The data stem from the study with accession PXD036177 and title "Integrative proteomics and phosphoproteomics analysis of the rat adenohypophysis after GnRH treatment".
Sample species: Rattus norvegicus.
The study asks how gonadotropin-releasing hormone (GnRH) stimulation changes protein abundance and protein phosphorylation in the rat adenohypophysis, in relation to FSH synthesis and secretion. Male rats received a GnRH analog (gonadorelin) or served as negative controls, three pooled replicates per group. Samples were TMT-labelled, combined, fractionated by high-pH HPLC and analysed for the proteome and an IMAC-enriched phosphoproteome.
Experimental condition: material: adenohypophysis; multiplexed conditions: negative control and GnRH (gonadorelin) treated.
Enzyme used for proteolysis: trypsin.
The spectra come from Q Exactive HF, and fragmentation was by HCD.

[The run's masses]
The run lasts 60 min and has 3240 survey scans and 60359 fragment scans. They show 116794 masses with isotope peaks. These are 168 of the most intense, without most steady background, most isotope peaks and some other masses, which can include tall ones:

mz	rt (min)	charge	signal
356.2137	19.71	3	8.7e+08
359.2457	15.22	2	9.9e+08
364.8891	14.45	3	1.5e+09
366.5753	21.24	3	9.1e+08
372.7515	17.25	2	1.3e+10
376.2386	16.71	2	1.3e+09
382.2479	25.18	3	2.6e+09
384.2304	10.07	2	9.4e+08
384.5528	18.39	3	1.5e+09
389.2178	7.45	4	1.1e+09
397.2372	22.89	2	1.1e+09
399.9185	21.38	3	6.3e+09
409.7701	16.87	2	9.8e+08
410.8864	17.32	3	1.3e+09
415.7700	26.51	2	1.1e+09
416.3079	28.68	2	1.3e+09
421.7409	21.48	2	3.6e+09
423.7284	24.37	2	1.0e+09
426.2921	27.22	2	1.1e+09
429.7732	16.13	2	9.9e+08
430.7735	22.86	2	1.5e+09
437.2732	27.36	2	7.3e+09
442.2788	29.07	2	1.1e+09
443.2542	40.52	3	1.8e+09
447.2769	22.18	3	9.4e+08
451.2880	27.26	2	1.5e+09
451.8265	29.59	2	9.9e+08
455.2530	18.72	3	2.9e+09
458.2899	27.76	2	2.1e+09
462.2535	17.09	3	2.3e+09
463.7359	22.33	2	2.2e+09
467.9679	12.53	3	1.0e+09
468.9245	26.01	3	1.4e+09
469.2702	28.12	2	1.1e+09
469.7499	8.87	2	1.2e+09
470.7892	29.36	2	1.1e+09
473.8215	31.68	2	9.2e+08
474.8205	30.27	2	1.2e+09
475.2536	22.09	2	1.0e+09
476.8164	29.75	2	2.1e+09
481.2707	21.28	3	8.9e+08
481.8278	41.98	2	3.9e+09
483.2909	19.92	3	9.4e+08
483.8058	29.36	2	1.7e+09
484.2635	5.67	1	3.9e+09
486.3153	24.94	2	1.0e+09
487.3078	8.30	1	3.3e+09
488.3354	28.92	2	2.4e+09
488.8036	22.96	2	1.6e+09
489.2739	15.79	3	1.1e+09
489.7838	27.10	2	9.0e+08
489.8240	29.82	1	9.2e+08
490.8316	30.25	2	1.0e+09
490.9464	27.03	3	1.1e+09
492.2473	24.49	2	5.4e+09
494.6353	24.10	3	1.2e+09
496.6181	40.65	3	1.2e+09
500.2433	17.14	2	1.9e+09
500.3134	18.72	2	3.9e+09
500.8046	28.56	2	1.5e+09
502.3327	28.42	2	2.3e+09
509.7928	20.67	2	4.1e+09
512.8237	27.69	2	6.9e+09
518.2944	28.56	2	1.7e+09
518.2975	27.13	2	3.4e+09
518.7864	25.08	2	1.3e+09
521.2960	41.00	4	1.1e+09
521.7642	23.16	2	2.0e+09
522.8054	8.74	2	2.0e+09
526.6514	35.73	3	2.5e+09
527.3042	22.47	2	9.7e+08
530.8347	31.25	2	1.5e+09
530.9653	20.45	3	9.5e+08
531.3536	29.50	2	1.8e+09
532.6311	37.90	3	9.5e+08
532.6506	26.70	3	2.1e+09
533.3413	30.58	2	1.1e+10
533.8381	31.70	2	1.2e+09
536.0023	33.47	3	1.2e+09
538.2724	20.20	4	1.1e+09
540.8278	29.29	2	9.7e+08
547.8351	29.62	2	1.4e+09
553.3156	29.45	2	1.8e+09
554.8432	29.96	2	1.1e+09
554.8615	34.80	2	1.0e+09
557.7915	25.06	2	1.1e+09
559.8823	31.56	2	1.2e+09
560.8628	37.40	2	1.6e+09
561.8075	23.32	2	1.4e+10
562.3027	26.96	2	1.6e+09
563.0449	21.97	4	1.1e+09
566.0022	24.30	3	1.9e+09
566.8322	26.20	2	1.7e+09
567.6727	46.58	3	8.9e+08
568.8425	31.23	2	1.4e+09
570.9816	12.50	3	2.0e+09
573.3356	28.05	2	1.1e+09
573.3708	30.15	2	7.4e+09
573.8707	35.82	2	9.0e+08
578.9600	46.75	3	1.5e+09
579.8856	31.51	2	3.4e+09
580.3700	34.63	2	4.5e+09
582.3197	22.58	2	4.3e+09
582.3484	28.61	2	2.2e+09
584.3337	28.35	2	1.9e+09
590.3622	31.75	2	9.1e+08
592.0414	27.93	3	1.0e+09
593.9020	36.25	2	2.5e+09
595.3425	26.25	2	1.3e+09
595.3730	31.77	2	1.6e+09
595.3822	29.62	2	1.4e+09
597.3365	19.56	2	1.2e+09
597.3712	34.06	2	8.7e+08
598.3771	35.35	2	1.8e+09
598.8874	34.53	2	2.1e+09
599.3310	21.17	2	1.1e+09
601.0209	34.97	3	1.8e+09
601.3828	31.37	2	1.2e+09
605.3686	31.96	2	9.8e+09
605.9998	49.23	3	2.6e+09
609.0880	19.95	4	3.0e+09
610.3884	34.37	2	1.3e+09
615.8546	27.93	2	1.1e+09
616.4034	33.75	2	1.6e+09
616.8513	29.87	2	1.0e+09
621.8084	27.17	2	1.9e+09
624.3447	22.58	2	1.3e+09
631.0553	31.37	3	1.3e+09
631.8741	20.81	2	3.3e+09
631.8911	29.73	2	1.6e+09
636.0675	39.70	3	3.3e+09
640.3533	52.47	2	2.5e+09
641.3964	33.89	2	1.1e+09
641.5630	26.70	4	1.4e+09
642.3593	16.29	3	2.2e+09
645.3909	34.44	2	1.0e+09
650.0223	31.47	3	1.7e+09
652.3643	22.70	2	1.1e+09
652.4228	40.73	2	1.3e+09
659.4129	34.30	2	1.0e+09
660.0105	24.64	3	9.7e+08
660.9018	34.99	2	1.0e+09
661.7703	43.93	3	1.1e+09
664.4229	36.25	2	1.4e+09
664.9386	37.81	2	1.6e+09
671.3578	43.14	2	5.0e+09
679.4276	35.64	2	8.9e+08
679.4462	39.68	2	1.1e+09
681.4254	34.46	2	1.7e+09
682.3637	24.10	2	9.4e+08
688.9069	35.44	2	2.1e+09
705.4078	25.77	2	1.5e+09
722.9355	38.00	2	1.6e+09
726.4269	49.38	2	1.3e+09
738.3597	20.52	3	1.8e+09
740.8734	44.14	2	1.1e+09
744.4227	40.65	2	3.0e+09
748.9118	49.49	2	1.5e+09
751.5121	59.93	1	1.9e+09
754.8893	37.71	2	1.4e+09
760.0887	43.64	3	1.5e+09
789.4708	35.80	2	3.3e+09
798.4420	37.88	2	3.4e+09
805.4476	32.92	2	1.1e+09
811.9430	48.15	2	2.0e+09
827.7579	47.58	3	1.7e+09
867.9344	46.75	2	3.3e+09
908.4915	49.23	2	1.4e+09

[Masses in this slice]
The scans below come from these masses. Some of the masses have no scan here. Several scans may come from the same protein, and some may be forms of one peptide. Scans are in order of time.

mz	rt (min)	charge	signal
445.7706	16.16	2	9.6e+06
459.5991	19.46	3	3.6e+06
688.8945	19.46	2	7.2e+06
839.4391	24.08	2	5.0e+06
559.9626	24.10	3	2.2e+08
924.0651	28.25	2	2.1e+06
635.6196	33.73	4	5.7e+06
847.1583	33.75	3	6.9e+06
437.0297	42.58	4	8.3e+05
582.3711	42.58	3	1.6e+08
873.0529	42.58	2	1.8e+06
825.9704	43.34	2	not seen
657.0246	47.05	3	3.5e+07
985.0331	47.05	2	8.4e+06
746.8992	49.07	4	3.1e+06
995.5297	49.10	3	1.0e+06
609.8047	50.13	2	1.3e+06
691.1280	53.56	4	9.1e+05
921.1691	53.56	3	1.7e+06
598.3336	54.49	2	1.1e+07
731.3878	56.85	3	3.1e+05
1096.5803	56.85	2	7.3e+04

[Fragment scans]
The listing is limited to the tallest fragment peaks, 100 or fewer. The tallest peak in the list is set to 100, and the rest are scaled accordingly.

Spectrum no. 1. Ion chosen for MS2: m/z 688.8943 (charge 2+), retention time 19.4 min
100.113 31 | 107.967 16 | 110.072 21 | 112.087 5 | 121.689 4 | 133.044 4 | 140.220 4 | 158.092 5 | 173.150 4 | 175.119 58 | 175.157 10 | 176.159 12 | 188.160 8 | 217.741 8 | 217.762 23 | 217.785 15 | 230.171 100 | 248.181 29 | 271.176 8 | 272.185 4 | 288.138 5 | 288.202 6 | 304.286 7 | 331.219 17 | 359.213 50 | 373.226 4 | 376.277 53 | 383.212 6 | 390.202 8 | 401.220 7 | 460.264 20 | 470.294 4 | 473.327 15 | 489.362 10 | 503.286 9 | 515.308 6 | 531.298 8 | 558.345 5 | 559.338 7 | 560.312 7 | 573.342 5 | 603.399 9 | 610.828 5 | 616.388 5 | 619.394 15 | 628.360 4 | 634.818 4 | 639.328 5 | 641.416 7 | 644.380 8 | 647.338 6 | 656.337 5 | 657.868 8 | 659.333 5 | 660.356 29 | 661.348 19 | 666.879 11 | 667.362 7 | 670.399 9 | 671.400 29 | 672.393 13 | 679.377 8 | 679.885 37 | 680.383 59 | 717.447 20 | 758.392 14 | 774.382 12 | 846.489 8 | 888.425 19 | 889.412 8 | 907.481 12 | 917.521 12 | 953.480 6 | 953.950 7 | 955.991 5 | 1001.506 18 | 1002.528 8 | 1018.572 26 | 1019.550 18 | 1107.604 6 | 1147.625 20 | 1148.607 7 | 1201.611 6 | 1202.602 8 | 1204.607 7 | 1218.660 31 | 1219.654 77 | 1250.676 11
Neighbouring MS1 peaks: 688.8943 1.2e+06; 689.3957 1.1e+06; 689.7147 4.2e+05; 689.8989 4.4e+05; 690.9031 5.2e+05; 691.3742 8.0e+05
Annotated peaks: cleaved tag 230.171; a1 331.219; b1 359.213; y1 376.277; b2 460.264; y2 489.362; b3 531.298; y3 603.399; parent-H2O^2 679.885; parent-NH3^2 680.383; y4 717.447; b5 774.382; y5 846.489; b6 888.425; y6 917.521; b7 1001.506; y7 1018.572
Sequence: (tmt)-ETAENNLK(tmt)
Estimated probability: 0.99

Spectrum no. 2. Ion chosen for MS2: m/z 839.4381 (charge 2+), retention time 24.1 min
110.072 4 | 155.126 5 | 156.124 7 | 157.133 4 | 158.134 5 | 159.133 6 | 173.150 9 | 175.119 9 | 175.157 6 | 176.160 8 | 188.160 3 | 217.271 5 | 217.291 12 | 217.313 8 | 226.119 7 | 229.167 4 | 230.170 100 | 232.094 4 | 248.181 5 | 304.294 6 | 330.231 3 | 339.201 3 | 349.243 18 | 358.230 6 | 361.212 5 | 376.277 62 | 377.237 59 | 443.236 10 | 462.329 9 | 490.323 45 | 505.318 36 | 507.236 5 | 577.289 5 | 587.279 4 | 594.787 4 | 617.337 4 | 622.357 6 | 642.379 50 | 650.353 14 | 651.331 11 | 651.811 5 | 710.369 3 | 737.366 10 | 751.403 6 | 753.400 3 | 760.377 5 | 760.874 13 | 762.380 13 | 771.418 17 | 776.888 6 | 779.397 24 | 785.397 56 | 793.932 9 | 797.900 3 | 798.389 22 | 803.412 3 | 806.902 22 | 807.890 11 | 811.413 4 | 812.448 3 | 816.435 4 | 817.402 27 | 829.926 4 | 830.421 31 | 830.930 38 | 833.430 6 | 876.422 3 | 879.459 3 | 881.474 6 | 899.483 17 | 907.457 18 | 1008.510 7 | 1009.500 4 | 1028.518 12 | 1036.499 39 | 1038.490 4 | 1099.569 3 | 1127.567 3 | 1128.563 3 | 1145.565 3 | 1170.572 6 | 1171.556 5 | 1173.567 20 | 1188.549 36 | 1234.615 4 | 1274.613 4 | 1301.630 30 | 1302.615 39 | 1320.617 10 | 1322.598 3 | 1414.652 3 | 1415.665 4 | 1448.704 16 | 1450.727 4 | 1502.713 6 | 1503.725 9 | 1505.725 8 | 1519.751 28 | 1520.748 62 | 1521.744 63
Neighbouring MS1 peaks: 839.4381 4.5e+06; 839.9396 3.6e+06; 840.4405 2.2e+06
Annotated peaks: imm(H) 110.072; cleaved tag 230.170; a1 349.243; y1 376.277; b1 377.237; a2 462.329; b2 490.323; y2 505.318; b7^2 587.279; y7^2 594.787; a3 622.357; y3 642.379; b3 650.353; y8^2 651.331; b8^2 651.811; a4 751.403; y4-H2O 753.400; y4 771.418; b4 779.397; parent-H2O^2 830.421; parent-NH3^2 830.930; a5 879.459; y5-H2O 881.474; y5 899.483; b5 907.457; a6 1008.510; y6 1028.518; b6 1036.499; a7 1145.565; b7 1173.567; y7 1188.549; a8 1274.613; y8 1301.630; b8 1302.615
Sequence: (tmt)-FIC(cam)EQEHEK(tmt)
Estimated probability: 0.99

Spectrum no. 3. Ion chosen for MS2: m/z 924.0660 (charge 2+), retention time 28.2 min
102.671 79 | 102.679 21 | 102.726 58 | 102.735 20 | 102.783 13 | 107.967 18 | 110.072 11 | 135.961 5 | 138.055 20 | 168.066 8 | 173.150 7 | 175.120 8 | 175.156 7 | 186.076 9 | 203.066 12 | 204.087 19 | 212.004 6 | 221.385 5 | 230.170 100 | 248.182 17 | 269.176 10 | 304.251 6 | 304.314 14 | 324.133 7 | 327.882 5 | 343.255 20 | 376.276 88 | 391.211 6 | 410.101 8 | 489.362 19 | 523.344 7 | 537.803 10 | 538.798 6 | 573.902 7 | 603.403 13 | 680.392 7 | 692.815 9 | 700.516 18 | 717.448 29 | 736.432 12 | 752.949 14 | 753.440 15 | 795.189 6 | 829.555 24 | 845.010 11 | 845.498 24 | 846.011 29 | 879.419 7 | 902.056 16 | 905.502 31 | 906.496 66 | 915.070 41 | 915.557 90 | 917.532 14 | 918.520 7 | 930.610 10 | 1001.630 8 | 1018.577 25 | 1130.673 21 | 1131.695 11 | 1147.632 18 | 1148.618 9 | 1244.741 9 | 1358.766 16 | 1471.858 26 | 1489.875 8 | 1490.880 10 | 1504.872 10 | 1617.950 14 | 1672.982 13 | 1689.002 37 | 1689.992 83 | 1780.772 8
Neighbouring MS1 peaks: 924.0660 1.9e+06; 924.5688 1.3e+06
Against scan 1, this peptide measures about 470.34 Da heavier. The peaks in common include scan 1's y1, y2, y3, y4, y6 and y7. Moved by the same mass: that scan's b1 to 829.555 (b3 here), b2 to 930.610 (b4 here), b3 to 1001.630 (b5 here), b5 to 1244.741 (b7 here), b6 to 1358.766 (b8 here).
Annotated peaks: cleaved tag 230.170; b1 343.255; y1 376.276; y2 489.362; y3 603.403; b2 700.516; y4 717.448; b9^2 736.432; y9^2 752.949; b3 829.555; parent-H2O^2 915.070; parent-NH3^2 915.557; y6 917.532; b4 930.610; b5 1001.630; y7 1018.577; b6 1130.673; y8 1147.632; b7 1244.741; b8 1358.766; b9 1471.858; y9 1504.872
Sequence: (tmt)-LK(tmt)ETAENNLK(tmt)
Estimated probability: 0.99

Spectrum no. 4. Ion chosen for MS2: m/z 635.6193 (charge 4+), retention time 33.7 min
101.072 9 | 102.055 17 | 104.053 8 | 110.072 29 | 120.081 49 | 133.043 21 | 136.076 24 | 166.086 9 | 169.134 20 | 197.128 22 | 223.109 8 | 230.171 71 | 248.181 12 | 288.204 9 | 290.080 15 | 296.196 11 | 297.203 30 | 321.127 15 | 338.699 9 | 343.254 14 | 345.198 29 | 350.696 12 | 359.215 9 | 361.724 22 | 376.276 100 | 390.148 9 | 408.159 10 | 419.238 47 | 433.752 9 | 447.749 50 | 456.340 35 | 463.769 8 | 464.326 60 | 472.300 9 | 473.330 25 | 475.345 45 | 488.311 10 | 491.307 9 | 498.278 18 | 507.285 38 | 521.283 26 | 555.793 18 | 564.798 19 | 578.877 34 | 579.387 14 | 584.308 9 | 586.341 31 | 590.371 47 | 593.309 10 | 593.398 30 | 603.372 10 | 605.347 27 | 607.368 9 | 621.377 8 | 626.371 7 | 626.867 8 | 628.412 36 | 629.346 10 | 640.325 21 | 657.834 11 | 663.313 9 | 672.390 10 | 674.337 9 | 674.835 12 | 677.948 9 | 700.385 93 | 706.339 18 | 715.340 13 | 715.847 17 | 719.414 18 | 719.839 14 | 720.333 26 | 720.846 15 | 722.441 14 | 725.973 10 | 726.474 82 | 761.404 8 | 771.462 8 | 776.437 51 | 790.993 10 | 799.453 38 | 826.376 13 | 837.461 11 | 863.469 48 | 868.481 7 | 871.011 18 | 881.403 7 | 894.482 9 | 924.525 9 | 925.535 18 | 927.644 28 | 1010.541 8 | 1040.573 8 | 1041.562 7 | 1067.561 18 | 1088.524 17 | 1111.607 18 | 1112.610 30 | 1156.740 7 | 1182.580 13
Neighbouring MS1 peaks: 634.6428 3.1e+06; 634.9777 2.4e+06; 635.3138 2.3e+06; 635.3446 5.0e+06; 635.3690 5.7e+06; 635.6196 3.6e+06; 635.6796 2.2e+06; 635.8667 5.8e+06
Annotated peaks: imm(Q) 101.072; imm(E) 102.055; imm(C(cam)) 133.043; cleaved tag 230.171; internal-PVV 296.196; b1 359.215; y1 376.276; y4^2 464.326; b2 472.300; y2 473.330; y6^2 578.877; b3 586.341; y7^2 628.412; a4 672.390; y8^2 677.948; b4 700.385; y9^2 726.474; a5 771.462; y10^2 790.993; b5 799.453; y11^2 871.011; y4 927.644; b7 1088.524; y6 1156.740
Sequence: (tmt)-ELNNVC(cam)EPVVTQPK(tmt)PK(tmt)
Estimated probability: 0.99

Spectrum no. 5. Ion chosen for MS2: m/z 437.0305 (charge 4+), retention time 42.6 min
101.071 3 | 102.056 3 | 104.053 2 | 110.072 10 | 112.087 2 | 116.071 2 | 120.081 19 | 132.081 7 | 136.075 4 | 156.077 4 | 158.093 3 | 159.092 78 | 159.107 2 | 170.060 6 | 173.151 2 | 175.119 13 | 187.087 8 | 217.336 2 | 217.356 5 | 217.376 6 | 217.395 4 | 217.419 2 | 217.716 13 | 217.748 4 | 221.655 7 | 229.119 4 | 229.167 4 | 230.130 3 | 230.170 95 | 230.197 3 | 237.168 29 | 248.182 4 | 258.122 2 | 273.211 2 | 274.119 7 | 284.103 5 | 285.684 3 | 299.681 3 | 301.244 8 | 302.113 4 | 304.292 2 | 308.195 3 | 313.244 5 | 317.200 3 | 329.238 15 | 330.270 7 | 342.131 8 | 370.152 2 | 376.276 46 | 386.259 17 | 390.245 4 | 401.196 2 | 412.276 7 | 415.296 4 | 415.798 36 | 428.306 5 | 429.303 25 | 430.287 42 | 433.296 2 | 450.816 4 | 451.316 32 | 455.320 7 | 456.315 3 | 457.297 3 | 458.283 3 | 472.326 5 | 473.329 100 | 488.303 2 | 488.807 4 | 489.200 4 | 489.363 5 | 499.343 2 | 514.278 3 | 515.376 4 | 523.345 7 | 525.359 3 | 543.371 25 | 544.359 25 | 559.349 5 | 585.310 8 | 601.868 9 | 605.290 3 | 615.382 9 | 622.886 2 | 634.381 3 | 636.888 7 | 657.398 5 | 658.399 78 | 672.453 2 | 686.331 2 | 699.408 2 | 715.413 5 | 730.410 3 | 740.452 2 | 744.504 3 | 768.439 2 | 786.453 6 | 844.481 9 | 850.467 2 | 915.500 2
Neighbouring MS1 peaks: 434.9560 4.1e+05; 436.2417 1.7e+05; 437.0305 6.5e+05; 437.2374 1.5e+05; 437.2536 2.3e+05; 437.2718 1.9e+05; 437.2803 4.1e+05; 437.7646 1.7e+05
Annotated peaks: imm(W) 159.092; internal-LD 229.119; internal-WA-CO 230.130; cleaved tag 230.170; y2^2 237.168; internal-WA 258.122; internal-DW-CO 274.119; a1 301.244; internal-DW 302.113; b1 329.238; y1 376.276; b2-H2O 412.276; y3^2 415.798; internal-AK(tmt) 429.303; b2 430.287; y4^2 451.316; y2-H2O 455.320; y2 473.329; a3 515.376; b3-H2O 525.359; b3 543.371; y5^2 544.359; y6^2 601.868; internal-WAK(tmt) 615.382; b7^2 636.888; b4 658.399; internal-DWAK(tmt) 730.410; b5 844.481
Sequence: (tmt)-VTLDWAK(tmt)PK(tmt)
Estimated probability: 0.99

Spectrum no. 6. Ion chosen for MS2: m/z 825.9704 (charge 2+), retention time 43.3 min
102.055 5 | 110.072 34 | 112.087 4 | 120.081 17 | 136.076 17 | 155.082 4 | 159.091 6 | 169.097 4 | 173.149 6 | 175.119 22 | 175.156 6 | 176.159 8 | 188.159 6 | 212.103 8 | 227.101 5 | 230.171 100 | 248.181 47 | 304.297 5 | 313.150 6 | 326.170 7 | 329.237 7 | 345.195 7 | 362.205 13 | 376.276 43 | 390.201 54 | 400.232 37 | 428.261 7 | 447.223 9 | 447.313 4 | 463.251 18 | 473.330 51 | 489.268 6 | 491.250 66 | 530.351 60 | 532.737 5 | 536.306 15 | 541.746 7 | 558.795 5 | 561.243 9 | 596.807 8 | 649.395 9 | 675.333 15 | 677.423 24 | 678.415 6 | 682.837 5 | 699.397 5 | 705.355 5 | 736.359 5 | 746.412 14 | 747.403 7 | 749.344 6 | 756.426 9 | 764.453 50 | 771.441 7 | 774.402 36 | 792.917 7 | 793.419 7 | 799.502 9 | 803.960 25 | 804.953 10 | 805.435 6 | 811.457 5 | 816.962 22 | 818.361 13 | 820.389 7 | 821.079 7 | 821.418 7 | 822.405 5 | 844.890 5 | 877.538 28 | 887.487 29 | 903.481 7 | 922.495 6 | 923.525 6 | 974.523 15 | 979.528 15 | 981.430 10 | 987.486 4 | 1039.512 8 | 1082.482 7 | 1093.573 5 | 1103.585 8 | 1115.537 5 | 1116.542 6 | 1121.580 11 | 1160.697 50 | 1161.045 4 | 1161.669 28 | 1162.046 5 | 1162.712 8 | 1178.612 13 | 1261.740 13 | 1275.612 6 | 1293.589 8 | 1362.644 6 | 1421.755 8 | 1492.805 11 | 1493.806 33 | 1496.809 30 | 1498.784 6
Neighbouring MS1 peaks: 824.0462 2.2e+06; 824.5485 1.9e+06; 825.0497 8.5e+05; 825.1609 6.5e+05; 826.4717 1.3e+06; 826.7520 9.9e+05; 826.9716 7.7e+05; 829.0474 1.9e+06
Annotated peaks: imm(F) 120.081; internal-GP 155.082; cleaved tag 230.171; a1 362.205; y1 376.276; b1 390.201; a2 463.251; y2 473.330; b2 491.250; y3 530.351; b4 675.333; y4 677.423; a5 746.412; y5 764.453; b5 774.402; parent-H2O^2 816.962; y6 877.538; b6 887.487; b7 974.523; b8-H2O 1103.585; b8 1121.580; y9 1160.697; b9 1178.612; y10 1261.740
Sequence: (tmt)-C(cam)TPSVISFGPK(tmt)
Estimated probability: 0.99

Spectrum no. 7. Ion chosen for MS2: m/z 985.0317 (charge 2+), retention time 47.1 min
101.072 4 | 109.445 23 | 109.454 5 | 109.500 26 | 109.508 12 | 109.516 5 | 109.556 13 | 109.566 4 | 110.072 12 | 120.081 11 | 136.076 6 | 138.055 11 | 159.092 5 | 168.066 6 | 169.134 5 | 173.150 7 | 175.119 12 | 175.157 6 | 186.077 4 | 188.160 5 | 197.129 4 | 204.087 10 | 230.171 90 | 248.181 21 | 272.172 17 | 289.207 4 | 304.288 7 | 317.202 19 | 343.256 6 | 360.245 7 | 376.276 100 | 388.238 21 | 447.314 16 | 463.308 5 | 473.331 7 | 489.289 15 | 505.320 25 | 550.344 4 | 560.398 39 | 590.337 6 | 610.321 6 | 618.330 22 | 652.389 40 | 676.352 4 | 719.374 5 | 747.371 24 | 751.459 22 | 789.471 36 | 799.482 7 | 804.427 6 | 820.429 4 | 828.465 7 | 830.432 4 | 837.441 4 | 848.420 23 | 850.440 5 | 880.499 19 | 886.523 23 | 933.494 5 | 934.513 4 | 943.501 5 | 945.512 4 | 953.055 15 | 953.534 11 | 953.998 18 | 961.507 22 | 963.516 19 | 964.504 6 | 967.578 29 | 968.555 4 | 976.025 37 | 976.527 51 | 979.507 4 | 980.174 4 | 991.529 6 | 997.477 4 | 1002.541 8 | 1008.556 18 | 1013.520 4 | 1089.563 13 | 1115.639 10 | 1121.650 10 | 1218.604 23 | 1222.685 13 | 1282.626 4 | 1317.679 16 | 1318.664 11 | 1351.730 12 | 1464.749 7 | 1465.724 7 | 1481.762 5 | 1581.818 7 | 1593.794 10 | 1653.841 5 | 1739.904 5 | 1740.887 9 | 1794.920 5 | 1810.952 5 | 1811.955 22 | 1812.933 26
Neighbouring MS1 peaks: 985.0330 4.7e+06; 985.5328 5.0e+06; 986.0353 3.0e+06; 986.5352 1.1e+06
Annotated peaks: imm(Q) 101.072; imm(F) 120.081; cleaved tag 230.171; a1 289.207; b1 317.202; a2 360.245; y1 376.276; b2 388.238; b3 489.289; y2 505.320; a4 590.337; b4 618.330; y3 652.389; a5 719.374; b5 747.371; y4 751.459; a6 820.429; b6 848.420; y5 880.499; b7-H2O 943.501; b7 961.507; parent-H2O^2 976.025; parent-NH3^2 976.527; y6-NH3 991.529; y6 1008.556; b8 1089.563; y7 1121.650; b9 1218.604; y8 1222.685; b10 1317.679; y9 1351.730; b11 1464.749; y11 1581.818; b12 1593.794
Sequence: (tmt)-SATEETLQEVFEK(tmt)
Estimated probability: 0.99

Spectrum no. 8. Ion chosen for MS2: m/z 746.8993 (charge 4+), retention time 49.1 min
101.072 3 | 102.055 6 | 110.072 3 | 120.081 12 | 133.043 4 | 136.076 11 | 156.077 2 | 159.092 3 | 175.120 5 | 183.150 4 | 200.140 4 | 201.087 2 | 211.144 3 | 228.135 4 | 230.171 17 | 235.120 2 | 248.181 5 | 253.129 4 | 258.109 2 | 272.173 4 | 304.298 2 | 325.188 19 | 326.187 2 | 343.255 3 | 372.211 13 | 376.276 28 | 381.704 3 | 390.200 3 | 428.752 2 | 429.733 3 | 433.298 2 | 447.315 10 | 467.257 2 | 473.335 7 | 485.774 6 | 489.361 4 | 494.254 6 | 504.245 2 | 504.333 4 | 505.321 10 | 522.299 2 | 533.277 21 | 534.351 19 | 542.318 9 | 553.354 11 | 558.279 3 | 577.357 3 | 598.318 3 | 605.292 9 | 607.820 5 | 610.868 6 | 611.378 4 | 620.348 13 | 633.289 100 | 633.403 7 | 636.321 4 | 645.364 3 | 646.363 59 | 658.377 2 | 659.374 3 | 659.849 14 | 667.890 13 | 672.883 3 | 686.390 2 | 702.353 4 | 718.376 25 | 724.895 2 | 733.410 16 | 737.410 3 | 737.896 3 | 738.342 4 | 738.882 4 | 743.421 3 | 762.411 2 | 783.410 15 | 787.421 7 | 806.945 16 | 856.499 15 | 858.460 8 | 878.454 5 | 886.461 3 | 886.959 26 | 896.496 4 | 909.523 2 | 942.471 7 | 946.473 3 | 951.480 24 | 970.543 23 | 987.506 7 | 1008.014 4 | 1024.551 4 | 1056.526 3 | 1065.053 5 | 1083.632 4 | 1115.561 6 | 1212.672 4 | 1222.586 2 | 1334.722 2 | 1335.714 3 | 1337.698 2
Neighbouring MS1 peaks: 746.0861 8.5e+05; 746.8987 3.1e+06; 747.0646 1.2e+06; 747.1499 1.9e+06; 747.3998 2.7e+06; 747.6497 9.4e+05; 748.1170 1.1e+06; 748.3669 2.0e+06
Annotated peaks: imm(E) 102.055; imm(F) 120.081; imm(C(cam)) 133.043; internal-LP-CO 183.150; internal-LN-CO 200.140; internal-LP 211.144; internal-LN 228.135; cleaved tag 230.171; internal-PLN 325.188; y1 376.276; y2 447.315; b3 533.277; y3 534.351; y6^2 553.354; y7^2 610.868; b4 646.363; y8-NH3^2 659.374; y8^2 667.890; internal-MNDK(tmt) 718.376; y9-NH3^2 724.895; y9^2 733.410; b5 743.421; y10^2 806.945; b6 856.499; y11-NH3^2 878.454; y11^2 886.959; y12-H2O^2 942.471; y12^2 951.480; b7 970.543; y13^2 1008.014; y14-NH3^2 1056.526; y14^2 1065.053; b8 1083.632; b9 1212.672
Sequence: (tmt)-STDLPLNIEC(cam)FMNDK(tmt)DVSAK(tmt)
Estimated probability: 0.99

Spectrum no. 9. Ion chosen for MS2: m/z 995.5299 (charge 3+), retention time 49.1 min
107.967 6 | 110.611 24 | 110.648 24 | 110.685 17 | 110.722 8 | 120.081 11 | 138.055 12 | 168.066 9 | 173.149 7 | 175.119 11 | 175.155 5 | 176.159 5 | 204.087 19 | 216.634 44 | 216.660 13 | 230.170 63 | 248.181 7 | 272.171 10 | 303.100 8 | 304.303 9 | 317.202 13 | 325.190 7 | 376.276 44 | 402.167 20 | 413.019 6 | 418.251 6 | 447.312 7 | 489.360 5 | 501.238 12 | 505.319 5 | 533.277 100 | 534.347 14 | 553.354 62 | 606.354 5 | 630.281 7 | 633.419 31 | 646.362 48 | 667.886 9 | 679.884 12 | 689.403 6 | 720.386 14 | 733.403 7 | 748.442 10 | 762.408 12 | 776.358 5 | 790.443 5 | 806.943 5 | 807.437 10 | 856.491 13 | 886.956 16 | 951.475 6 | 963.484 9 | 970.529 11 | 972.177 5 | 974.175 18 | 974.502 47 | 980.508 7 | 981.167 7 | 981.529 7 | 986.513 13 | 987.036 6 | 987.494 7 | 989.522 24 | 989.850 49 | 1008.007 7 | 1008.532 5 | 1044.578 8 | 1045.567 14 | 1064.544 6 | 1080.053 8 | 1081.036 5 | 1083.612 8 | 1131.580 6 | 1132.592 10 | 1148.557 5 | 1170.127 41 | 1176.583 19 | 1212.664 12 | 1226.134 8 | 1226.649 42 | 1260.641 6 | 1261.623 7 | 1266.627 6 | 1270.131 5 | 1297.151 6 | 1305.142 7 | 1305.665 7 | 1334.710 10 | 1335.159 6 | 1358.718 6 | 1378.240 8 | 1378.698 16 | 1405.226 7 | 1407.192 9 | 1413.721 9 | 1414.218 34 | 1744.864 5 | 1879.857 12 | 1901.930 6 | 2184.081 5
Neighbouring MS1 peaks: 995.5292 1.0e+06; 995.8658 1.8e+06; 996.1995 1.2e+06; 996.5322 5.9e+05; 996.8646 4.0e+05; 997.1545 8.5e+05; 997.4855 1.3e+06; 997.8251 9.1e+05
The same neutral mass as scan 8, in a different charge state and at about the same time. Recurring here: that scan's y3, y6^2, y8^2, y9^2, y10^2, y11^2, y12^2 and y13^2.
Annotated peaks: imm(F) 120.081; cleaved tag 230.170; b1 317.202; y1 376.276; b2 418.251; y2 447.312; b3 533.277; y3 534.347; y6^2 553.354; y4 633.419; b4 646.362; y8^2 667.886; y9^2 733.403; y5 748.442; y10^2 806.943; b6 856.491; y11^2 886.956; y12^2 951.475; b7 970.529; parent-H2O^3 989.522; parent-NH3^3 989.850; y13^2 1008.007; b8 1083.612; y16^2 1170.127; b16^2 1176.583; b9 1212.664; b17^2 1226.134; y17^2 1226.649; b18-H2O^2 1260.641; b19^2 1305.142; y19^2 1334.710; b14 1879.857; y12 1901.930
Sequence: (tmt)-STDLPLNIEC(cam)FMNDK(tmt)DVSAK(tmt)
Estimated probability: 0.99

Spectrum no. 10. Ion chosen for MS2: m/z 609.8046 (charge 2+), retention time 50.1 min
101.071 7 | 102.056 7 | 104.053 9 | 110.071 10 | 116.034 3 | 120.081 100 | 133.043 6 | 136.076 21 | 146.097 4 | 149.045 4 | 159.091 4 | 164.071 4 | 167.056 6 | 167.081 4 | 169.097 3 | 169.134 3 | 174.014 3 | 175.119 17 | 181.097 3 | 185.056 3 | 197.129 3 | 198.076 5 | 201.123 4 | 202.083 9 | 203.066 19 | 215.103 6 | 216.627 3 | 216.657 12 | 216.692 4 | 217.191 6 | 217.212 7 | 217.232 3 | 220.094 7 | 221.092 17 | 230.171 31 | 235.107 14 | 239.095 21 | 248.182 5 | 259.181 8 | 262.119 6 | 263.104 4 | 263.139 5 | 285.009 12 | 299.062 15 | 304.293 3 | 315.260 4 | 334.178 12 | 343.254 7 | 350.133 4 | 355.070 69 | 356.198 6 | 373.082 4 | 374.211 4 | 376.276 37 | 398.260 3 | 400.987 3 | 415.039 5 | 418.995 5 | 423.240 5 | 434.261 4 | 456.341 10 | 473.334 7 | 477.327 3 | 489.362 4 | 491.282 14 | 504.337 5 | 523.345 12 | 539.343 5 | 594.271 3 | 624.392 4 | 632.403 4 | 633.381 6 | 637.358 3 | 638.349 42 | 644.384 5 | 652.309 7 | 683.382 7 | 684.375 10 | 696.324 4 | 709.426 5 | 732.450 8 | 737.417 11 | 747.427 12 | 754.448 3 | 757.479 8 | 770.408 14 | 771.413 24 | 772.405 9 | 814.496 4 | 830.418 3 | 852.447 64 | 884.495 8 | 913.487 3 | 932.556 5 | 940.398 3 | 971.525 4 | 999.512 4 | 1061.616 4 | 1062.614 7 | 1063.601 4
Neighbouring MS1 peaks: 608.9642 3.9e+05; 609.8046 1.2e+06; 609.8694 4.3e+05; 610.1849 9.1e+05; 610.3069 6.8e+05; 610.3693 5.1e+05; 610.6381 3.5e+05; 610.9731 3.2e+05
Annotated peaks: imm(F) 120.081; y2-H2O 202.083; y2-NH3 203.066; y2 220.094; cleaved tag 230.171; y3-NH3 350.133; b2 434.261; b3 491.282; b4 638.349; a5 709.426; b5 737.417; b6 852.447; a7 971.525; b7 999.512
Sequence: (tmt)-GFGFVDFNS
Estimated probability: 0.98

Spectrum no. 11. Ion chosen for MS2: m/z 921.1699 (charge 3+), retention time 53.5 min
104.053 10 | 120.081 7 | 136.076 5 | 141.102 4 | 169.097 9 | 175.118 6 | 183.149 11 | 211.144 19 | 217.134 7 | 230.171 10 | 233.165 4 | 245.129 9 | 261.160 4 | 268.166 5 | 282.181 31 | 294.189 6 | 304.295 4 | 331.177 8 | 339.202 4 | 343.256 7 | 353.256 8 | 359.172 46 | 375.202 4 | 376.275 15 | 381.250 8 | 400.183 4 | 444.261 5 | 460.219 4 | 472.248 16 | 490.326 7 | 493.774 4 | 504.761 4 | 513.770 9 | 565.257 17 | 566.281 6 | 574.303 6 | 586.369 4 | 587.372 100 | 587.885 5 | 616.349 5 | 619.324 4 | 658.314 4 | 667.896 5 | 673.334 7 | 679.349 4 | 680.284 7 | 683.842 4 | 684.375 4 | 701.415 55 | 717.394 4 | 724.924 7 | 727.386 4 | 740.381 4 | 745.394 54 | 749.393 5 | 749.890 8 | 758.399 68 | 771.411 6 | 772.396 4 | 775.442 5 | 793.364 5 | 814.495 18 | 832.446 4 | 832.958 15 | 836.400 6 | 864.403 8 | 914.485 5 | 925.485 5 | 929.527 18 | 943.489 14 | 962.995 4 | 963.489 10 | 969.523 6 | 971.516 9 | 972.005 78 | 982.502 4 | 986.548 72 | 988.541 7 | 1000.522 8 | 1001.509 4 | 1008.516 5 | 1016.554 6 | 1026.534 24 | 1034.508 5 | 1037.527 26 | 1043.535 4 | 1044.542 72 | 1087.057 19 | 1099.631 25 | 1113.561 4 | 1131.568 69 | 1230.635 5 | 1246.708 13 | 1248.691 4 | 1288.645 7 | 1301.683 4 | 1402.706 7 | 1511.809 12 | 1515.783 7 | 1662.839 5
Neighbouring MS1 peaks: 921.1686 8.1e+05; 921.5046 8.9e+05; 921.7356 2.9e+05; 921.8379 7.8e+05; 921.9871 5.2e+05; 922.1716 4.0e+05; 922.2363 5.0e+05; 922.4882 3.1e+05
Annotated peaks: imm(F) 120.081; internal-PF-CO 217.134; cleaved tag 230.171; internal-LF-CO 233.165; internal-PF 245.129; internal-LF 261.160; y3^2 294.189; b1 343.256; internal-PFN 359.172; internal-FNL 375.202; y1 376.275; internal-GN(deam)LN 400.183; internal-TPFN 460.219; y2 490.326; y7^2 493.774; y3 587.372; b4 616.349; internal-PFNLF 619.324; y4 701.415; a5 717.394; b5-H2O 727.386; b5 745.394; y5 814.495; b7-H2O 925.485; y6 929.527; b7 943.489; y7-NH3 969.523; y7 986.548; a8 1016.554; b8-H2O 1026.534; b8 1044.542; y8 1099.631; y9 1246.708; b10 1288.645; b11 1402.706; b12 1515.783; b13 1662.839
Sequence: (tmt)-IEGSEPTTPFNLFIGN(deam)LNPNK(tmt)
Estimated probability: 0.99

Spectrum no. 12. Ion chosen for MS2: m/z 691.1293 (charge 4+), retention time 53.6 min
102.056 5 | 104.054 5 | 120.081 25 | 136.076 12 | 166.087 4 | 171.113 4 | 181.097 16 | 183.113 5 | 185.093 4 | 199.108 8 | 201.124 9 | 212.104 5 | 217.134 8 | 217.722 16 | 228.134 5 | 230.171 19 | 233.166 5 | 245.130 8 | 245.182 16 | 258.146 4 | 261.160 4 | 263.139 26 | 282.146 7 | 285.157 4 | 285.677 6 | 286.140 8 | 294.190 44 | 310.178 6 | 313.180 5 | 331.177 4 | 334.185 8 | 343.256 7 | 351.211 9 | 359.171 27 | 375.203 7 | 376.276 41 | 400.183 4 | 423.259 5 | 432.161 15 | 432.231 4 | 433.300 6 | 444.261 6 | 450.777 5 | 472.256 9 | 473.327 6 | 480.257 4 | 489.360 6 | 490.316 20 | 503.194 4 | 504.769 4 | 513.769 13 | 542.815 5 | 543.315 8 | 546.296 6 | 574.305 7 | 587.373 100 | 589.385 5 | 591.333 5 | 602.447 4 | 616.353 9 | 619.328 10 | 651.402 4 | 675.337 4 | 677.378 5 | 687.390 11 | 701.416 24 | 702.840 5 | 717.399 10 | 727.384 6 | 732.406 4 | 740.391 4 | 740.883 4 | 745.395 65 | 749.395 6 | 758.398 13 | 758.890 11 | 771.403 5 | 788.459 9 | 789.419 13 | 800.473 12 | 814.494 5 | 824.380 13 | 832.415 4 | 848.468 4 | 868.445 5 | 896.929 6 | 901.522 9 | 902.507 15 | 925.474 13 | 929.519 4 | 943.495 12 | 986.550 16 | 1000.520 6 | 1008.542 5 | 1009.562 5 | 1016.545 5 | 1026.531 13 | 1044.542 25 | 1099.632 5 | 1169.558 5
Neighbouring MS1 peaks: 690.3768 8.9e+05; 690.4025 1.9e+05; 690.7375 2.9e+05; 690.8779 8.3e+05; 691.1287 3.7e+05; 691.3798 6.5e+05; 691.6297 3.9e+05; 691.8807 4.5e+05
Same neutral mass as scan 11, at another charge and at about the same time. The peaks in common include that scan's y2, y3, y3^2, y4, y5, y6, y7 and y8.
Annotated peaks: imm(E) 102.056; imm(F) 120.081; internal-IG 171.113; internal-PT-H2O 181.097; internal-PT 199.108; internal-NP 212.104; internal-PF-CO 217.134; internal-NL 228.134; cleaved tag 230.171; internal-LF-CO 233.166; internal-PF 245.130; internal-LF 261.160; y3-NH3^2 285.677; internal-IGN(deam) 286.140; y3^2 294.190; b1 343.256; y4^2 351.211; internal-PFN 359.171; internal-FNL 375.203; y1 376.276; internal-GN(deam)LN 400.183; internal-PFNL 472.256; y2 490.316; y3 587.373; b4 616.353; internal-PFNLF 619.328; y4 701.416; a5 717.399; b5-H2O 727.384; internal-PFNLFI 732.406; b5 745.395; y5 814.494; y6 929.519; b7 943.495; y7 986.550; a8 1016.545; b8-H2O 1026.531; b8 1044.542; y8 1099.632
Sequence: (tmt)-IEGSEPTTPFNLFIGN(deam)LNPNK(tmt)
Estimated probability: 0.98

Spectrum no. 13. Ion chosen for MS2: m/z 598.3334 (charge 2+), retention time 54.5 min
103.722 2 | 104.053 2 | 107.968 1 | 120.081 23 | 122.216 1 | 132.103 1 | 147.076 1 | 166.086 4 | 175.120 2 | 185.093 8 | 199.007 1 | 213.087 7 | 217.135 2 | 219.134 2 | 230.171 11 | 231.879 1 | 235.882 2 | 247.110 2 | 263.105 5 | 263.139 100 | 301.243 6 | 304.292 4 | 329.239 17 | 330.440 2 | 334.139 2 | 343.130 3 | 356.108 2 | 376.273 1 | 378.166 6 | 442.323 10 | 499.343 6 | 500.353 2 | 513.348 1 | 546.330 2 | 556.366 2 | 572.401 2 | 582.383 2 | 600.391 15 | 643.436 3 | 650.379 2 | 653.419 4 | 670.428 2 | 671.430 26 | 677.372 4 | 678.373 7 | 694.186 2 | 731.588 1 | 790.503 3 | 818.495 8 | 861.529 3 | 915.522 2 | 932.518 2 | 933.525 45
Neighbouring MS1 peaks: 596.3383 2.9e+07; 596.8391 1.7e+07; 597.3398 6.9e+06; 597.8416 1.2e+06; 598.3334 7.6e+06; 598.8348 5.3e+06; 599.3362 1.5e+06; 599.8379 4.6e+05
Annotated peaks: imm(F) 120.081; y1 166.086; internal-DP-CO 185.093; internal-DP 213.087; cleaved tag 230.171; y2 263.139; a1 301.243; b1 329.239; internal-AFD 334.139; y3 378.166; b2 442.323; b3 499.343; a4 572.401; b4-H2O 582.383; b4 600.391; a5 643.436; b5-H2O 653.419; b5 671.430; a6 790.503; b6 818.495; b7-H2O 915.522; b7 933.525
Sequence: (tmt)-VLGTAFDPF
Estimated probability: 0.99

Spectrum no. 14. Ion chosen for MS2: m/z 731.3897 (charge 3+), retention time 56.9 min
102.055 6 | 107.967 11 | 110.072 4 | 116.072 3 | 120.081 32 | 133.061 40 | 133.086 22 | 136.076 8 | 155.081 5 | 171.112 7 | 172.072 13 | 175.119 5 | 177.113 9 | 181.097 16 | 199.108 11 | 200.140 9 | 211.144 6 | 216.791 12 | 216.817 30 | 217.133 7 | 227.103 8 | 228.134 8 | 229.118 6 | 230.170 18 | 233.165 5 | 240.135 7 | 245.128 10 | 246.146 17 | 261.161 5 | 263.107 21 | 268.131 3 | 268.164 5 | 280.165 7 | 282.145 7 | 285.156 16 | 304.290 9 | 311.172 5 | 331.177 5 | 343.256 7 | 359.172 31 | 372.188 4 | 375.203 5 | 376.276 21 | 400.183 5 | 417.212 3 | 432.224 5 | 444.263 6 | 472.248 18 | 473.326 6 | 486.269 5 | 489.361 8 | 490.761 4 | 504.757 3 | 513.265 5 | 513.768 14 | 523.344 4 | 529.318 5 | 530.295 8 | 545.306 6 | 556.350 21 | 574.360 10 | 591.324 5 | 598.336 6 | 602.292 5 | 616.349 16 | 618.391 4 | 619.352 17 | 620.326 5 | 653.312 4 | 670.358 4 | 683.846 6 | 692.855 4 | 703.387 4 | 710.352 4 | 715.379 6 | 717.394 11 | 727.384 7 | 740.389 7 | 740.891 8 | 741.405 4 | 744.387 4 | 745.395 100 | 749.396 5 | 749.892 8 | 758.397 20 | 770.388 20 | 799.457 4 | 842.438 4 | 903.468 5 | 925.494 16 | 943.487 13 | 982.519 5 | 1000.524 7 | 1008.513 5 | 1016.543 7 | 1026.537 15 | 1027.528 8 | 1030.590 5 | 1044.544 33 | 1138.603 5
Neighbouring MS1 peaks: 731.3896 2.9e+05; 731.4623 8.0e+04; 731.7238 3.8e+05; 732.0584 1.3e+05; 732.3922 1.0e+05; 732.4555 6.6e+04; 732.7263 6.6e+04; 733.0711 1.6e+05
Against scan 11, this peptide measures about 569.34 Da lighter. The peaks in common include scan 11's b1, b4, b5, b7 and b8. Moved by the same mass: that scan's y7 to 417.212 (y4 here), y8 to 530.295 (y5 here).
Annotated peaks: imm(E) 102.055; imm(F) 120.081; y1 133.061; y2-H2O 228.134; y2-NH3 229.118; cleaved tag 230.170; y2 246.146; internal-IGN 285.156; b1 343.256; internal-PFN 359.172; internal-FNL 375.203; y4-NH3 400.183; y4 417.212; internal-FIGN 432.224; y5-NH3 513.265; b3 529.318; y5 530.295; b4-H2O 598.336; b4 616.349; a5 717.394; b5-H2O 727.384; b5 745.395; b7-H2O 925.494; b7 943.487; a8 1016.543; b8-H2O 1026.537; b8 1044.544
Sequence: (tmt)-IEGSEPTTPFNLFIGNLN
Estimated probability: 0.99

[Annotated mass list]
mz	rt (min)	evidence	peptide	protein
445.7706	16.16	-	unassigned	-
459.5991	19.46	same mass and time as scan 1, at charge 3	(tmt)-ETAENNLK(tmt)	Hsph1
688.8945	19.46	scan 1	(tmt)-ETAENNLK(tmt)	Hsph1
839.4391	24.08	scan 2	(tmt)-FIC(cam)EQEHEK(tmt)	Hsph1
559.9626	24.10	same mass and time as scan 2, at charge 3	(tmt)-FIC(cam)EQEHEK(tmt)	Hsph1
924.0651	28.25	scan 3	(tmt)-LK(tmt)ETAENNLK(tmt)	Hsph1
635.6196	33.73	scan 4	(tmt)-ELNNVC(cam)EPVVTQPK(tmt)PK(tmt)	Hsph1
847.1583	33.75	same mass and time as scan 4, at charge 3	(tmt)-ELNNVC(cam)EPVVTQPK(tmt)PK(tmt)	Hsph1
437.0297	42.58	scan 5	(tmt)-VTLDWAK(tmt)PK(tmt)	Ncl
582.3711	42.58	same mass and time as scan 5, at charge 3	(tmt)-VTLDWAK(tmt)PK(tmt)	Ncl
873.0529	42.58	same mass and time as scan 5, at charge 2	(tmt)-VTLDWAK(tmt)PK(tmt)	Ncl
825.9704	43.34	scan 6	(tmt)-C(cam)TPSVISFGPK(tmt)	Hsph1
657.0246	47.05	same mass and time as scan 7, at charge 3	(tmt)-SATEETLQEVFEK(tmt)	Ncl
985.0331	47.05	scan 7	(tmt)-SATEETLQEVFEK(tmt)	Ncl
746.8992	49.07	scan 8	(tmt)-STDLPLNIEC(cam)FMNDK(tmt)DVSAK(tmt)	Hsph1
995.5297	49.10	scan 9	(tmt)-STDLPLNIEC(cam)FMNDK(tmt)DVSAK(tmt)	Hsph1
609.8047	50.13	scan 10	(tmt)-GFGFVDFNS	Ncl
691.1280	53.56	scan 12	(tmt)-IEGSEPTTPFNLFIGN(deam)LNPNK(tmt)	Ncl
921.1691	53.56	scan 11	(tmt)-IEGSEPTTPFNLFIGN(deam)LNPNK(tmt)	Ncl
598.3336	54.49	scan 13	(tmt)-VLGTAFDPF	Hsph1
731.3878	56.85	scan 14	(tmt)-IEGSEPTTPFNLFIGNLN	Ncl
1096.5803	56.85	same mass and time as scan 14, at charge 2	(tmt)-IEGSEPTTPFNLFIGNLN	Ncl

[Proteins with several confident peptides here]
- Scans 1, 2, 3, 4, 6, 8, 9 and 13: 7 peptides of Heat shock protein 105 kDa (Hsph1, Q66HA8). These scans cover residues 34-44, 125-134, 222-230, 281-300, 657-665 and 792-807 of its 858 residues.
- Scans 5, 7, 10, 11, 12 and 14: 5 peptides of Nucleolin (Ncl, P13383). These scans cover residues 302-322, 499-511, 614-622 and 643-651 of its 713 residues.